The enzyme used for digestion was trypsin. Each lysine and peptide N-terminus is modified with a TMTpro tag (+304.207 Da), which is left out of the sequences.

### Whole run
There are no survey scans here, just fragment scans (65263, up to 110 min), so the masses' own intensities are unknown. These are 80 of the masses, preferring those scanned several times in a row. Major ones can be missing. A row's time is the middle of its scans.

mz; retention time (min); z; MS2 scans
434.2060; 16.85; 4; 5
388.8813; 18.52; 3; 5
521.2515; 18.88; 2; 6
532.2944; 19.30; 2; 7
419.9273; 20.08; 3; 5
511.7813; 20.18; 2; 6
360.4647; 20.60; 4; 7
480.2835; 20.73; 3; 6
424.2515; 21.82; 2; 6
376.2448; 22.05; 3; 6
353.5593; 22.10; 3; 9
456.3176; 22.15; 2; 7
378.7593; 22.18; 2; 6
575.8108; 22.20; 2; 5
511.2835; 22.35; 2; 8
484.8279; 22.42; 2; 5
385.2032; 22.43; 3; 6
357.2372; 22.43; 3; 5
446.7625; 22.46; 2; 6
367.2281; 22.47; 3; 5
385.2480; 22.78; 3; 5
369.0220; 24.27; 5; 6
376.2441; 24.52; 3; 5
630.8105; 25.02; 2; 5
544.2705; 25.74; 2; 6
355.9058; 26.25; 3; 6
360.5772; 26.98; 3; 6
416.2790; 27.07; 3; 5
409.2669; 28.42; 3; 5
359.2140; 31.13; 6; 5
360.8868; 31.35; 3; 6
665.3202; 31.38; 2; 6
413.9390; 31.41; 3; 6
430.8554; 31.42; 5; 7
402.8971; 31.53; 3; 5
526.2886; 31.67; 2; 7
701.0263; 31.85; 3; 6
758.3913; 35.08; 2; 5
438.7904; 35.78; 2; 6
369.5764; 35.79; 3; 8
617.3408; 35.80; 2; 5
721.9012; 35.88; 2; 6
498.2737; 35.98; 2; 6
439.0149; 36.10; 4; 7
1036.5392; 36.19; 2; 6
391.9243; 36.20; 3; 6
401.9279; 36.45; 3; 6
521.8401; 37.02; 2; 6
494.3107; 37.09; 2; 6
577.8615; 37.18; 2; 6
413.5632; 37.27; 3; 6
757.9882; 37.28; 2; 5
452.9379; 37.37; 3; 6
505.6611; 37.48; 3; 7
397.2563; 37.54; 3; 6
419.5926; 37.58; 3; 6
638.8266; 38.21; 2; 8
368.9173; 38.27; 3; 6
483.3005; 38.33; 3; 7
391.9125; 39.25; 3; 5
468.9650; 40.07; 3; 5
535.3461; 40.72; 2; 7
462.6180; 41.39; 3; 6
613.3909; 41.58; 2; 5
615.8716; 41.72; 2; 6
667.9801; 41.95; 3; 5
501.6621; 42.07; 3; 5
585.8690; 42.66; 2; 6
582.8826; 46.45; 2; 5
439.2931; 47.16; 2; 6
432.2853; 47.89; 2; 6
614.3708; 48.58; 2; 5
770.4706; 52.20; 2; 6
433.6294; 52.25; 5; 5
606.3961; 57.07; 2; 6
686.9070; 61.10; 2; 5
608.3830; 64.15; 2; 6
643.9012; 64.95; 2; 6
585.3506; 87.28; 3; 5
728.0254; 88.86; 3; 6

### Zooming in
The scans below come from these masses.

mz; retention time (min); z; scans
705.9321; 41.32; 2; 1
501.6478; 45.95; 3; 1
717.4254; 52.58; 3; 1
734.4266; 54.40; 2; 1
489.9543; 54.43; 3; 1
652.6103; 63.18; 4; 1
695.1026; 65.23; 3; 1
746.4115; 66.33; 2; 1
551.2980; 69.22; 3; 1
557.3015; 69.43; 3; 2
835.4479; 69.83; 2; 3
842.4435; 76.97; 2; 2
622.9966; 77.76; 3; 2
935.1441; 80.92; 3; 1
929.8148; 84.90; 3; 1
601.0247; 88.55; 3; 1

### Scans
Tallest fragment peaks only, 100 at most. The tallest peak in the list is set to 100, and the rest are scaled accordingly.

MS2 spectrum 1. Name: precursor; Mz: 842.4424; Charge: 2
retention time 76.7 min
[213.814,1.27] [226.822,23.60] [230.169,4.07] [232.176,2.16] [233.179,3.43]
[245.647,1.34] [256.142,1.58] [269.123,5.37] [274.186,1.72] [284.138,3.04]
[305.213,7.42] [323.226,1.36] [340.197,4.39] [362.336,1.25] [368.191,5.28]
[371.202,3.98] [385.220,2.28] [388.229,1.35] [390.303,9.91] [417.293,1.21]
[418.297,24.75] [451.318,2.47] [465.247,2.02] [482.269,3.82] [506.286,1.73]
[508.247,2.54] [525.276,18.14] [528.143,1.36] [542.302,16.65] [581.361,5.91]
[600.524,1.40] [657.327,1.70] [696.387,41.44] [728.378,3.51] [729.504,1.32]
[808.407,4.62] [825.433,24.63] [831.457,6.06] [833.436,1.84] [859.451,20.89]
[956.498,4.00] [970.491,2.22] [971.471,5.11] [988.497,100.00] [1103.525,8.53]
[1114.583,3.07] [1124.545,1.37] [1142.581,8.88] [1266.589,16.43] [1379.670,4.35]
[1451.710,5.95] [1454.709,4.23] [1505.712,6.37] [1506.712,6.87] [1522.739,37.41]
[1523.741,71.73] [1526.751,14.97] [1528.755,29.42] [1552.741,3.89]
Putative peptide: LYDYPWPGNVR, probability 99%
Labelled peaks: 256.14 is int. PW-CO, 269.12 is int. PGN, 274.19 is y2, 284.14 is int. PW, 305.21 is intact tag, 368.19 is int. PGNV, 371.20 is y3-NH3, 388.23 is y3, 390.30 is a1, 418.30 is b1, 525.28 is y5-NH3, 542.30 is y5, 581.36 is b2, 696.39 is b3, 728.38 is y6, 808.41 is y7-NH3, 825.43 is y7, 831.46 is a4, 833.44 is precursor-H2O++, 859.45 is b4, 956.50 is b5, 971.47 is y8-NH3, 988.50 is y8, 1103.53 is y9, 1114.58 is a6, 1142.58 is b6, 1266.59 is y10

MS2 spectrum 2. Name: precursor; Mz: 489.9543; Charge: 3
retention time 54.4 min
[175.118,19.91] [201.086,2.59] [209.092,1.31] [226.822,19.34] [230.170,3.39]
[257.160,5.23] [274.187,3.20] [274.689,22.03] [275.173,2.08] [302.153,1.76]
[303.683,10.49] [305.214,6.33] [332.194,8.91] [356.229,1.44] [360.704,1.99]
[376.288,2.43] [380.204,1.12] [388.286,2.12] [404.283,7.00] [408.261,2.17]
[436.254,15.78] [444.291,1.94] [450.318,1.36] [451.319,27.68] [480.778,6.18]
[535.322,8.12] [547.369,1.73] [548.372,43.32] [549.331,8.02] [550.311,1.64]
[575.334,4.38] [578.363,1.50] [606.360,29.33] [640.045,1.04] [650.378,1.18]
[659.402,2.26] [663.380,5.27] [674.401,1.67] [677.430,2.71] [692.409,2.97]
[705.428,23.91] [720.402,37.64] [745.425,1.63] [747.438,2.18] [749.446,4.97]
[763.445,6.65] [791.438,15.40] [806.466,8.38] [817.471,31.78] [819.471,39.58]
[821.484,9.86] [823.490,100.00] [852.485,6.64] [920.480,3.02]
Putative peptide: MLGGGAEPK, probability 99%
Labelled peaks: 274.69 is y2++, 305.21 is intact tag, 408.26 is a1, 436.25 is b1, 451.32 is y1, 548.37 is y2, 578.36 is a3, 606.36 is b3, 659.40 is y3-H2O, 663.38 is b4, 692.41 is a5, 720.40 is b5, 763.45 is a6, 791.44 is b6, 920.48 is b7

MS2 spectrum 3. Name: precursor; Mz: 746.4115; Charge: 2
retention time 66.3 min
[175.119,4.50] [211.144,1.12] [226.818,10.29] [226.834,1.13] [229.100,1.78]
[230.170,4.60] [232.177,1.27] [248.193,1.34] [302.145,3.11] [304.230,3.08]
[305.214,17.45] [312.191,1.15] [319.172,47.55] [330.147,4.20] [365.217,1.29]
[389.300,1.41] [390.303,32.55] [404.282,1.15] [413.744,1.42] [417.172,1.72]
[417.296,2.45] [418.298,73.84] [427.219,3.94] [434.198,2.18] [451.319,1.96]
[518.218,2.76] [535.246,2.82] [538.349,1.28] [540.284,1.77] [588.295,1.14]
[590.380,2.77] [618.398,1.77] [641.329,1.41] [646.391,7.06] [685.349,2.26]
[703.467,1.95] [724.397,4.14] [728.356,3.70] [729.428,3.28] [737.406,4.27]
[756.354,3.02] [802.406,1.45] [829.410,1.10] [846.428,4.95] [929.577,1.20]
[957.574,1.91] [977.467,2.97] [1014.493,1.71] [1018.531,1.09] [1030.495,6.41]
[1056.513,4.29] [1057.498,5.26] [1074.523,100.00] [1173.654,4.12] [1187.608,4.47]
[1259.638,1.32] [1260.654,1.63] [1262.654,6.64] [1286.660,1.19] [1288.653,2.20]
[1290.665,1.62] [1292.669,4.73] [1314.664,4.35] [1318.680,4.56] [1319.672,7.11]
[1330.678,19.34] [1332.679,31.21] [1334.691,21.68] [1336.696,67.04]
Putative peptide: LPMTPITDSGR, probability 99%
Labelled peaks: 175.12 is y1, 211.14 is int. PI, 229.10 is int. PM, 302.15 is y3-NH3, 305.21 is intact tag, 312.19 is int. TPI, 319.17 is y3, 330.15 is int. PMT, 390.30 is a1, 417.17 is y4-NH3, 418.30 is b1, 427.22 is int. PITD, 434.20 is y4, 518.22 is y5-NH3, 535.25 is y5, 540.28 is int. PMTPI, 618.40 is a3, 641.33 is int. PMTPIT, 646.39 is b3, 728.36 is y7-NH3, 729.43 is b4-H2O, 737.41 is precursor-H2O++, 829.41 is y8-NH3, 846.43 is y8, 929.58 is a6, 957.57 is b6, 977.47 is y9, 1056.51 is y10-H2O, 1057.50 is y10-NH3, 1074.52 is y10, 1173.65 is b8

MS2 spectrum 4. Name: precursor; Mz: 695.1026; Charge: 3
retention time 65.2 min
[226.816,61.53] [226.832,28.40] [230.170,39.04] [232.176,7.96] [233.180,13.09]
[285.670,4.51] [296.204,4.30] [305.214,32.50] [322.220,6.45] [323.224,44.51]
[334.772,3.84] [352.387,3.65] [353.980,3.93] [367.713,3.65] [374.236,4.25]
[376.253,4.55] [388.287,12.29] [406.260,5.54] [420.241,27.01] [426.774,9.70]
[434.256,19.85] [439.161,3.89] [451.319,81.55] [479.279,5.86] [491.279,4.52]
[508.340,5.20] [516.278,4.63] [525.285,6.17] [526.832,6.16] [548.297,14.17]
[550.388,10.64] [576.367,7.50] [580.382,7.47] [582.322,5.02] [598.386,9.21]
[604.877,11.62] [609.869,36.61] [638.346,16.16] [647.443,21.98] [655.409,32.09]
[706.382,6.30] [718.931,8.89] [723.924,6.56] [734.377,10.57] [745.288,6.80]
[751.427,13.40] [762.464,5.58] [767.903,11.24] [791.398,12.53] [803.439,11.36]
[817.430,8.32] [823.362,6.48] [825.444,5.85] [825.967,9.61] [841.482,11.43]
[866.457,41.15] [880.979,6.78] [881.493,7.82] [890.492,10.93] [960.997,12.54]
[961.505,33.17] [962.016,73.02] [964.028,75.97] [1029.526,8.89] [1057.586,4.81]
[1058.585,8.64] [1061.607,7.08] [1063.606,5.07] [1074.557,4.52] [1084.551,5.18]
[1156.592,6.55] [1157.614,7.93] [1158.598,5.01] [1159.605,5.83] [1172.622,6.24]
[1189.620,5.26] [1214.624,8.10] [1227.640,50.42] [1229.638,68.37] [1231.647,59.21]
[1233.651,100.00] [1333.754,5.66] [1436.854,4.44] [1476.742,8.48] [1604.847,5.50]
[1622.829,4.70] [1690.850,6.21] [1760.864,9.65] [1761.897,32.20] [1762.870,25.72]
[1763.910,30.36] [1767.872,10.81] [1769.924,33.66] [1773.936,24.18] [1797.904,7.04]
Putative peptide: KDISVGIDPVK, probability 90%
Labelled peaks: 305.21 is intact tag, 426.77 is b2++, 451.32 is y1, 526.83 is b4++, 550.39 is y2, 576.37 is b5++, 604.88 is b6++, 647.44 is y3, 718.93 is b8++, 762.46 is y4, 1436.85 is b8

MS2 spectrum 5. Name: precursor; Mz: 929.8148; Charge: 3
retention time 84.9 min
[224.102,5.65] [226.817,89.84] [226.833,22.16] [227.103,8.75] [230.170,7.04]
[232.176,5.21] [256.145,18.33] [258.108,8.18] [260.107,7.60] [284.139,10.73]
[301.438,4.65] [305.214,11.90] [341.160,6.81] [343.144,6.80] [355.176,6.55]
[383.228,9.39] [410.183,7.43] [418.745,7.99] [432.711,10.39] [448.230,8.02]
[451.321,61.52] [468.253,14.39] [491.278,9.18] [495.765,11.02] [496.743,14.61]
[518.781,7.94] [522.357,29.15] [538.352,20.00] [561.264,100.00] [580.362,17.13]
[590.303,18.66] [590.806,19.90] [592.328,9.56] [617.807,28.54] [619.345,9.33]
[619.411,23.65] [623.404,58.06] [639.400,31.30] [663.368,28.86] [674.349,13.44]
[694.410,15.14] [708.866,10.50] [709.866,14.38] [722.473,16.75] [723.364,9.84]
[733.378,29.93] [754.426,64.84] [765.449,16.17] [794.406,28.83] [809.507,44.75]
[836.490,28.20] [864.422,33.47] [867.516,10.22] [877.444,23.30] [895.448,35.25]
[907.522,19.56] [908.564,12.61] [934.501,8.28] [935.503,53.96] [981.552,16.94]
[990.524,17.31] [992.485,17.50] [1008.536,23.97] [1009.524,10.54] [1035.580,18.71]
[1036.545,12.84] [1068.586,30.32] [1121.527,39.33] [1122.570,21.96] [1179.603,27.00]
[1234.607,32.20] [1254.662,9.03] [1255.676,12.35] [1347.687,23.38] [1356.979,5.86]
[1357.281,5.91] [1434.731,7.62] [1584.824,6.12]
Putative peptide: GETAMTINGPWAWSNIDTSK, probability 98%
Labelled peaks: 305.21 is intact tag, 341.16 is int. GPW, 355.18 is int. PWA, 451.32 is y1, 491.28 is b2, 538.35 is y2, 592.33 is b3, 639.40 is y3, 663.37 is b4, 754.43 is y4, 794.41 is b5, 867.52 is y5, 877.44 is b6-H2O, 895.45 is b6, 981.55 is y6, 990.52 is b7-H2O, 1008.54 is b7, 1068.59 is y7, 1122.57 is b8, 1179.60 is b9, 1254.66 is y8, 1255.68 is y8 isotope

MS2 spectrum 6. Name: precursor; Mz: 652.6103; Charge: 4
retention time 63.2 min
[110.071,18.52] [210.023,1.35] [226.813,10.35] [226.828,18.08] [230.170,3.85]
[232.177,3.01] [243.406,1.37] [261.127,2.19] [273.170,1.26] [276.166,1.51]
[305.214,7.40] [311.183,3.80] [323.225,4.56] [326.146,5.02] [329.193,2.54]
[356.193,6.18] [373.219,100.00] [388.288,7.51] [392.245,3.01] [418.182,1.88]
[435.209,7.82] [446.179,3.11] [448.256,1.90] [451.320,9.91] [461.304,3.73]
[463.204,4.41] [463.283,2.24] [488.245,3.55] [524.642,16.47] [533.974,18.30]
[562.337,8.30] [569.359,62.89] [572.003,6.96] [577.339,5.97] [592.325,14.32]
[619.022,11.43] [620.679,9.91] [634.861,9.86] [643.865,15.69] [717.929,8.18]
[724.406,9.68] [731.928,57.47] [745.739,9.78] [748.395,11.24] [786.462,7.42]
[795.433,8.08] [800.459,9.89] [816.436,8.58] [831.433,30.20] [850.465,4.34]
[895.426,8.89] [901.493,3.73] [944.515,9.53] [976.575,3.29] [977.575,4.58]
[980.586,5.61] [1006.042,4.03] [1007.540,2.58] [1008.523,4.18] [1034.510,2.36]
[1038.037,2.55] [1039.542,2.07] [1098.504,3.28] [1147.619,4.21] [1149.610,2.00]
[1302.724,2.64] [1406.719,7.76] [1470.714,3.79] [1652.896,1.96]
Putative peptide: SAELKPGGNHIM(+15.99)LFDPTR, probability 99%
Labelled peaks: 110.07 is Imm-H, 261.13 is int. IM(+15.99), 276.17 is y2, 305.21 is intact tag, 326.15 is int. PGGN, 356.19 is y3-NH3, 373.22 is y3, 392.25 is b1, 463.20 is int. PGGNH, 463.28 is b2, 488.25 is y4, 533.97 is b10+++, 569.36 is b5++, 592.33 is b3, 620.68 is b12+++, 731.93 is b9++, 745.74 is b15+++, 748.40 is y6, 800.46 is b10++, 831.43 is y7-CH4SO, 895.43 is y7, 944.52 is y8-CH4SO, 1008.52 is y8, 1406.72 is y13-CH4SO, 1470.71 is y13

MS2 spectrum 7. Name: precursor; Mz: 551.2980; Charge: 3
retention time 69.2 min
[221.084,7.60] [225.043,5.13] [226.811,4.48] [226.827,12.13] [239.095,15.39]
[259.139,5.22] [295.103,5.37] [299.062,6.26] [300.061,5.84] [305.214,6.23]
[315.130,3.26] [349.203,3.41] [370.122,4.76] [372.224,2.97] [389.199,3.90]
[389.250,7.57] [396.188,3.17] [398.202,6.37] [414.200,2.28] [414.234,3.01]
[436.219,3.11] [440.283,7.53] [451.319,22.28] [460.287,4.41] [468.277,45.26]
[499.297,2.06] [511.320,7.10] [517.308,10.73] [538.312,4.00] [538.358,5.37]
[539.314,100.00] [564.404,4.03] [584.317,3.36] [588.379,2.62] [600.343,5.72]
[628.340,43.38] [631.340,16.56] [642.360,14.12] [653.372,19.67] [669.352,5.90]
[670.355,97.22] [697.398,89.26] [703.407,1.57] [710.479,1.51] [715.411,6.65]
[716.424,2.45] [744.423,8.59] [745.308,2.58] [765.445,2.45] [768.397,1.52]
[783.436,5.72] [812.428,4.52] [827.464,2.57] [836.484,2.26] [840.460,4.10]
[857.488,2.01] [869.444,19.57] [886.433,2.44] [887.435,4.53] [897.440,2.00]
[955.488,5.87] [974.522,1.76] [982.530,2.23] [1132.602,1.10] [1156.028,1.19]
Putative peptide: YAMIGDPT(-18.01)GALTR, probability 90%
Labelled peaks: 259.14 is y2-NH3, 305.21 is intact tag, 349.20 is y7++, 372.22 is y3-NH3, 389.25 is y3, 398.20 is y8-NH3++, 440.28 is a1, 460.29 is y4, 468.28 is b1, 499.30 is y5-H2O, 511.32 is a2, 517.31 is y5, 539.31 is b2, 600.34 is y6, 642.36 is a3, 670.36 is b3, 697.40 is y7, 783.44 is b4, 812.43 is y8, 840.46 is b5, 869.44 is y9, 955.49 is b6, 982.53 is y10

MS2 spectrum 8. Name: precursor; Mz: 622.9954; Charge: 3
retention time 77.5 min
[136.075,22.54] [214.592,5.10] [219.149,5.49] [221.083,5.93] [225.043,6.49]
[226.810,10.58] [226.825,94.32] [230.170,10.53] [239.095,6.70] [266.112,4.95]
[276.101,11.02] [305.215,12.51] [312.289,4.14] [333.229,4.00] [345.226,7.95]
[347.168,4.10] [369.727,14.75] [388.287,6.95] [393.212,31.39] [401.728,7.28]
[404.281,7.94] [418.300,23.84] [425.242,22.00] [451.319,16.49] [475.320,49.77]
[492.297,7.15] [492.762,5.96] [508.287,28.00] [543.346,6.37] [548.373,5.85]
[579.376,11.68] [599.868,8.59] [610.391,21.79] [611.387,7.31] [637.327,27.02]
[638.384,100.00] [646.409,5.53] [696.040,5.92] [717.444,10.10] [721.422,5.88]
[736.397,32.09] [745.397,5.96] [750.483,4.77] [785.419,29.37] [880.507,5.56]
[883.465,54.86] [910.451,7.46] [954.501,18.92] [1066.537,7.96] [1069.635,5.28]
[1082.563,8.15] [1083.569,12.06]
Putative peptide: LGYM(+15.99)QAFVEYGIR, probability 99%
Labelled peaks: 136.08 is Imm-Y, 276.10 is int. M(+15.99)Q, 305.22 is intact tag, 345.23 is y3, 418.30 is b1, 475.32 is b2, 508.29 is y4, 610.39 is a3, 637.33 is y5, 638.38 is b3, 721.42 is b4-CH4SO, 736.40 is y6, 785.42 is b4, 883.47 is y7, 954.50 is y8, 1082.56 is y9

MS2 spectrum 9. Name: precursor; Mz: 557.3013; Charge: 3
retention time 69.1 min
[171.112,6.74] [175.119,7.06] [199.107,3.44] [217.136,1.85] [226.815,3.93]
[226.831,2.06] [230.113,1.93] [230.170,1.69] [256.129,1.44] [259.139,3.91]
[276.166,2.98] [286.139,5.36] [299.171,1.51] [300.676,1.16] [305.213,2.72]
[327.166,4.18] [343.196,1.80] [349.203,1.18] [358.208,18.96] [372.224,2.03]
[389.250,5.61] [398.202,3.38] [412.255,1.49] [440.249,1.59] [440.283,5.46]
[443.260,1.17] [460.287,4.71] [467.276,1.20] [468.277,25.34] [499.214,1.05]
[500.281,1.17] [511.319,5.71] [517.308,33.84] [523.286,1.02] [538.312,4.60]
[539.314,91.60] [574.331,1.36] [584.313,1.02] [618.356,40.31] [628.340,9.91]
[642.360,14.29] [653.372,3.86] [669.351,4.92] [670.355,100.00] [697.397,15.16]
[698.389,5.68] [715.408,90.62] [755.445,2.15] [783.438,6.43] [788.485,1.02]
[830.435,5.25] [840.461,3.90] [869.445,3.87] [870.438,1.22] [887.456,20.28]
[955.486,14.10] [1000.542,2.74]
Compared with scan 7, the neutral mass is about 18.01 Da heavier. The peaks in common include scan 7's b2, b3, b4, b5, b6, y3, y4 and y5. Shifted by that mass, divided by the ion's charge: scan 7's y6 to 618.36, y7 to 715.41, y7++ to 358.21, y8 to 830.44, y9 to 887.46.
Putative peptide: YAMIGDPTGALTR, probability 99%
Labelled peaks: 171.11 is int. IG, 175.12 is y1, 199.11 is int. PT, 230.11 is int. TGA, 256.13 is int. PTG, 259.14 is y2-NH3, 276.17 is y2, 286.14 is int. IGD, 300.68 is y6-H2O++, 305.21 is intact tag, 327.17 is int. PTGA, 343.20 is int. TGAL, 349.20 is y7-H2O++, 358.21 is y7++, 372.22 is y3-NH3, 389.25 is y3, 440.25 is int. PTGAL, 440.28 is a1, 443.26 is y4-NH3, 460.29 is y4, 468.28 is b1, 500.28 is y5-NH3, 511.32 is a2, 517.31 is y5, 539.31 is b2, 618.36 is y6, 642.36 is a3, 670.36 is b3, 697.40 is y7-H2O, 715.41 is y7, 755.45 is a4, 783.44 is b4, 830.44 is y8, 840.46 is b5, 869.45 is y9-H2O, 870.44 is y9-NH3, 887.46 is y9, 955.49 is b6, 1000.54 is y10

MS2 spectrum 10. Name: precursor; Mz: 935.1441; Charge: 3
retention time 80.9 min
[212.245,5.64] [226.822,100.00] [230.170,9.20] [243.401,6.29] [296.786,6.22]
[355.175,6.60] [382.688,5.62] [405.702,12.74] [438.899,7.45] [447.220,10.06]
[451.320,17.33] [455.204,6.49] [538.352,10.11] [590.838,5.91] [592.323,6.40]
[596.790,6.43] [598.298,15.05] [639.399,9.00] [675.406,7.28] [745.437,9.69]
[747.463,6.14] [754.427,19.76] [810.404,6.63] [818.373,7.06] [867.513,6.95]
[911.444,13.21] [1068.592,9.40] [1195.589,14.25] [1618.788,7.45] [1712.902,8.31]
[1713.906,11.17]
Compared with scan 5, this peptide measures about 15.99 Da heavier. Recurring here: that scan's b3, y1, y2, y3, y4, y5 and y7. Shifted by that mass: that scan's b5 to 810.40, b6 to 911.44, b9 to 1195.59.
Putative peptide: GETAM(+15.99)TINGPWAWSNIDTSK, probability 99%
Labelled peaks: 355.18 is int. PWA, 451.32 is y1, 455.20 is int. NGPW, 538.35 is y2, 592.32 is b3, 639.40 is y3, 754.43 is y4, 810.40 is b5, 867.51 is y5, 911.44 is b6, 1068.59 is y7, 1195.59 is b9

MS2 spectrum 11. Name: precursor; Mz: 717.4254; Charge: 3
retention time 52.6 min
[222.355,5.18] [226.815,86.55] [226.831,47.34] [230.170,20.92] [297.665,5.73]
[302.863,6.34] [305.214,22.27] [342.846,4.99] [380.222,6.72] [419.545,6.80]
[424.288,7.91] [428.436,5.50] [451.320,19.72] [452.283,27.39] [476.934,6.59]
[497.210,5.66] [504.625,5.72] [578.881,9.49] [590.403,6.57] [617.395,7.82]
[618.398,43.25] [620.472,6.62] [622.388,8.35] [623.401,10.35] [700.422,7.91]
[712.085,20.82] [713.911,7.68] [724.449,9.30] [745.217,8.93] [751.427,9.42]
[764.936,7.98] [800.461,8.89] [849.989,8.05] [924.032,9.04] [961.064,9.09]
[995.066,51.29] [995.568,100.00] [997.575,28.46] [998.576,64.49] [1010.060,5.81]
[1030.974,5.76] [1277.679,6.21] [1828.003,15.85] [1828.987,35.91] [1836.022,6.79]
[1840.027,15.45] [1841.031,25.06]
Putative peptide: FVAENEKTTAK, probability 99%
Labelled peaks: 305.21 is intact tag, 424.29 is a1, 451.32 is y1, 452.28 is b1, 578.88 is y5++, 622.39 is b3, 623.40 is y3, 700.42 is y7++, 713.91 is b7++, 724.45 is y4, 751.43 is b4, 764.94 is y8++, 800.46 is y9++, 849.99 is y10++

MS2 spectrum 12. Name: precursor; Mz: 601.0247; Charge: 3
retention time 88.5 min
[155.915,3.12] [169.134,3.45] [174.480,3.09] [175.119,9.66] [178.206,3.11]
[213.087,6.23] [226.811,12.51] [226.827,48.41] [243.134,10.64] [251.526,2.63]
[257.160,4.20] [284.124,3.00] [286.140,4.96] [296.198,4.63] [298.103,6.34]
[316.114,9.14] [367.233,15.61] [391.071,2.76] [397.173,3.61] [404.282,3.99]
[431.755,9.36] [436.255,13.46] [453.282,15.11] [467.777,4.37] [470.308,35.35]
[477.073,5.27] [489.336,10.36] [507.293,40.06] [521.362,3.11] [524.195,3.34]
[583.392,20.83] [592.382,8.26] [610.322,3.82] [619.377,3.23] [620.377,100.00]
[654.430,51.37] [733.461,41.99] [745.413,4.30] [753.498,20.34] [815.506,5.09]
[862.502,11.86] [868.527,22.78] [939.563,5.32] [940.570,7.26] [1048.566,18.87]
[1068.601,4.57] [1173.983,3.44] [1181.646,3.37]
Putative peptide: MALLEADVALPVVR, probability 99%
Labelled peaks: 175.12 is y1, 243.13 is int. LE, 257.16 is y2-NH3, 286.14 is int. ADV, 296.20 is int. PVV, 298.10 is int. EAD-H2O, 316.11 is int. EAD, 436.26 is b1, 453.28 is y4-NH3, 470.31 is y4, 507.29 is b2, 583.39 is y5, 592.38 is a3, 620.38 is b3, 654.43 is y6, 733.46 is b4, 753.50 is y7, 862.50 is b5, 868.53 is y8, 939.56 is y9, 1048.57 is b7, 1068.60 is y10

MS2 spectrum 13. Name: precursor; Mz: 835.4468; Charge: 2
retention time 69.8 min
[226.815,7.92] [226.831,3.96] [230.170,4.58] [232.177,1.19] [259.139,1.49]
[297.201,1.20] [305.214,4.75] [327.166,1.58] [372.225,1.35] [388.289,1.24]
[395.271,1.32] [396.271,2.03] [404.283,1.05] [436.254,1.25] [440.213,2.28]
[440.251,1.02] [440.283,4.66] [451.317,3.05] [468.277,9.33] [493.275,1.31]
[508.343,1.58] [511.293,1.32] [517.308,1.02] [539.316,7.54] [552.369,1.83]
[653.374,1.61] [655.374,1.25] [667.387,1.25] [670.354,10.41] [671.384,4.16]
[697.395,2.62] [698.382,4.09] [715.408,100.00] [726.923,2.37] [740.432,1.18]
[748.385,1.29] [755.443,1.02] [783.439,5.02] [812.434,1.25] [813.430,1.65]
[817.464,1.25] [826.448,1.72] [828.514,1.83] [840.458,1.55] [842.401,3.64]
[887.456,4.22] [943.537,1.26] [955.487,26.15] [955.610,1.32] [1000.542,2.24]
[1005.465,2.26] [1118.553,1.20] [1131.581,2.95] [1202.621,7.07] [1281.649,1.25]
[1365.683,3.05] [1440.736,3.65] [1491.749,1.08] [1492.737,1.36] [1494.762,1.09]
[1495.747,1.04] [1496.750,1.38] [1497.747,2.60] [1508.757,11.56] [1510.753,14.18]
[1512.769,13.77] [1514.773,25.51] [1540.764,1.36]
Same neutral mass as scan 9, at another charge. The peaks in common include scan 9's b3, b4, b5, b6, y5, y7, y9 and y10.
Putative peptide: YAMIGDPTGALTR, probability 99%
Labelled peaks: 259.14 is y2-NH3, 305.21 is intact tag, 327.17 is int. PTGA, 372.23 is y3-NH3, 440.25 is int. PTGAL, 440.28 is a1, 468.28 is b1, 517.31 is y5, 539.32 is b2, 670.35 is b3, 697.40 is y7-H2O, 698.38 is y7-NH3, 715.41 is y7, 755.44 is a4, 783.44 is b4, 826.45 is precursor-H2O++, 840.46 is b5, 887.46 is y9, 955.49 is b6, 1000.54 is y10, 1131.58 is y11, 1202.62 is y12, 1281.65 is b10

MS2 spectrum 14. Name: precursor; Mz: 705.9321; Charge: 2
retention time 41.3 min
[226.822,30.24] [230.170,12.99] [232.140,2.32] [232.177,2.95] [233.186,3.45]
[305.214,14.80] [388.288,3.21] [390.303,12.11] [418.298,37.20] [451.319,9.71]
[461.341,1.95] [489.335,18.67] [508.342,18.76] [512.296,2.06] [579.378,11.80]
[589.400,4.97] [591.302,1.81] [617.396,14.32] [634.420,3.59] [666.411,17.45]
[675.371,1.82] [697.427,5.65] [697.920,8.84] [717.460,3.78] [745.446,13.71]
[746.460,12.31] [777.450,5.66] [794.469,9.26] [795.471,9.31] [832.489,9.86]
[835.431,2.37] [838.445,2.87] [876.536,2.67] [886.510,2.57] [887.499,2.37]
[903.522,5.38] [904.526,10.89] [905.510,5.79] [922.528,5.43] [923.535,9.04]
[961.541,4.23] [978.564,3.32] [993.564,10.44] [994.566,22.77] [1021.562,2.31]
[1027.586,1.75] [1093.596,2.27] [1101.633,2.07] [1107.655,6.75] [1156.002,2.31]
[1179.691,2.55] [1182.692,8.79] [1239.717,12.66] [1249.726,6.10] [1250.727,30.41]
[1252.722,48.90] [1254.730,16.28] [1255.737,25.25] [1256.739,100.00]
Putative peptide: LAQQSAGK, probability 99%
Labelled peaks: 305.21 is intact tag, 390.30 is a1, 418.30 is b1, 451.32 is y1, 461.34 is a2, 489.34 is b2, 508.34 is y2, 579.38 is y3, 589.40 is a3, 617.40 is b3, 666.41 is y4, 717.46 is a4, 745.45 is b4, 777.45 is y5-NH3, 794.47 is y5, 795.47 is y5 isotope, 832.49 is b5, 903.52 is b6, 904.53 is y6-H2O, 922.53 is y6, 993.56 is y7

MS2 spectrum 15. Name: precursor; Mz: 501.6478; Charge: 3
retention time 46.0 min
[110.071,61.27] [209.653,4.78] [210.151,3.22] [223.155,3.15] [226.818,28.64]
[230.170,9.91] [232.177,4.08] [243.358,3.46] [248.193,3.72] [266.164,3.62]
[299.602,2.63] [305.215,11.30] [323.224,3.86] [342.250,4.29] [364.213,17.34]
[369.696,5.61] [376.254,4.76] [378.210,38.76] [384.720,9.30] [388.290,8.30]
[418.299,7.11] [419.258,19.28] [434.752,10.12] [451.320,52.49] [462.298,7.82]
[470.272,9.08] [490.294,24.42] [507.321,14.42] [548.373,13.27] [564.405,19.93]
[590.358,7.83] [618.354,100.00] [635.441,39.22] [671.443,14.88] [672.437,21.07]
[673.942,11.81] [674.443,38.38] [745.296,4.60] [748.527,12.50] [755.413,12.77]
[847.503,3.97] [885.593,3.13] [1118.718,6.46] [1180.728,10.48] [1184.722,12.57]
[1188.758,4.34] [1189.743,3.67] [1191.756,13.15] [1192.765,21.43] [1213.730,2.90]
Putative peptide: NAQHLAIK, probability 99%
Labelled peaks: 110.07 is Imm-H, 305.22 is intact tag, 369.70 is b4-NH3++, 378.21 is b4++, 419.26 is b1, 434.75 is b5++, 451.32 is y1, 462.30 is a2, 470.27 is b6++, 490.29 is b2, 507.32 is y6++, 564.41 is y2, 590.36 is a3, 618.35 is b3, 635.44 is y3, 748.53 is y4, 755.41 is b4, 885.59 is y5

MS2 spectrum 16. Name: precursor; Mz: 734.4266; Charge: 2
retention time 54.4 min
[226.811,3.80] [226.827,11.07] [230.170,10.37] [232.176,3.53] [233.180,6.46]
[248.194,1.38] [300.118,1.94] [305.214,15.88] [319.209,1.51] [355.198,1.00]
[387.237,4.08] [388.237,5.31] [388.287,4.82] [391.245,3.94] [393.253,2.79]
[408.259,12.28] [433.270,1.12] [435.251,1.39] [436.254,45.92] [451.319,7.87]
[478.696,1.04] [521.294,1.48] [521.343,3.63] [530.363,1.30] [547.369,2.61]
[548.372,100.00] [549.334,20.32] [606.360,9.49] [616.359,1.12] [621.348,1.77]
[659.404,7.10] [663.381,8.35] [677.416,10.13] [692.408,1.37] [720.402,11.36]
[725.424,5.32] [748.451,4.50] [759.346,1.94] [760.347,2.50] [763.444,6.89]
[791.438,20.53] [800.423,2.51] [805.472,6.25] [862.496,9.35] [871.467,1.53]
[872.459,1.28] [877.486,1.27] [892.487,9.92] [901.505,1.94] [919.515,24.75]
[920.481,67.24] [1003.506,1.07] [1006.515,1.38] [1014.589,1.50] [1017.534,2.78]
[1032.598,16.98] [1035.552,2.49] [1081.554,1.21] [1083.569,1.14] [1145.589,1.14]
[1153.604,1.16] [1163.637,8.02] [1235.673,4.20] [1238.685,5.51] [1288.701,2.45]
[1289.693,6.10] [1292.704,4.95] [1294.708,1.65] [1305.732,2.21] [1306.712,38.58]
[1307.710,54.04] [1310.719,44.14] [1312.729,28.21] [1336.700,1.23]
Same neutral mass as scan 2, at another charge and at about the same time. Shared peaks include scan 2's b1, b3, b4, b5, b6, b7, y1 and y2.
Putative peptide: MLGGGAEPK, probability 99%
Labelled peaks: 305.21 is intact tag, 408.26 is a1, 436.25 is b1, 451.32 is y1, 521.34 is a2, 530.36 is y2-H2O, 548.37 is y2, 549.33 is b2, 606.36 is b3, 659.40 is y3-H2O, 663.38 is b4, 677.42 is y3, 692.41 is a5, 720.40 is b5, 725.42 is precursor-H2O++, 748.45 is y4, 763.44 is a6, 791.44 is b6, 805.47 is y5, 862.50 is y6, 892.49 is a7, 901.51 is y7-H2O, 919.52 is y7, 920.48 is b7, 1014.59 is y8-H2O, 1017.53 is b8, 1032.60 is y8

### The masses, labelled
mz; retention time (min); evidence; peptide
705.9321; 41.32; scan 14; LAQQSAGK
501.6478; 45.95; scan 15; NAQHLAIK
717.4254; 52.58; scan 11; FVAENEKTTAK
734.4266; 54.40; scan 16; MLGGGAEPK
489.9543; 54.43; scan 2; MLGGGAEPK
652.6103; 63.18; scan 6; SAELKPGGNHIM(+15.99)LFDPTR
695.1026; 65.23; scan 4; KDISVGIDPVK
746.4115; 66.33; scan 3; LPMTPITDSGR
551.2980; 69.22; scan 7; YAMIGDPT(-18.01)GALTR
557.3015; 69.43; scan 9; YAMIGDPTGALTR
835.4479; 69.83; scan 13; YAMIGDPTGALTR
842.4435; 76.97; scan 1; LYDYPWPGNVR
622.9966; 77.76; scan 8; LGYM(+15.99)QAFVEYGIR
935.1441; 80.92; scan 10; GETAM(+15.99)TINGPWAWSNIDTSK
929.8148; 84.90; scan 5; GETAMTINGPWAWSNIDTSK
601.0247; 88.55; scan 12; MALLEADVALPVVR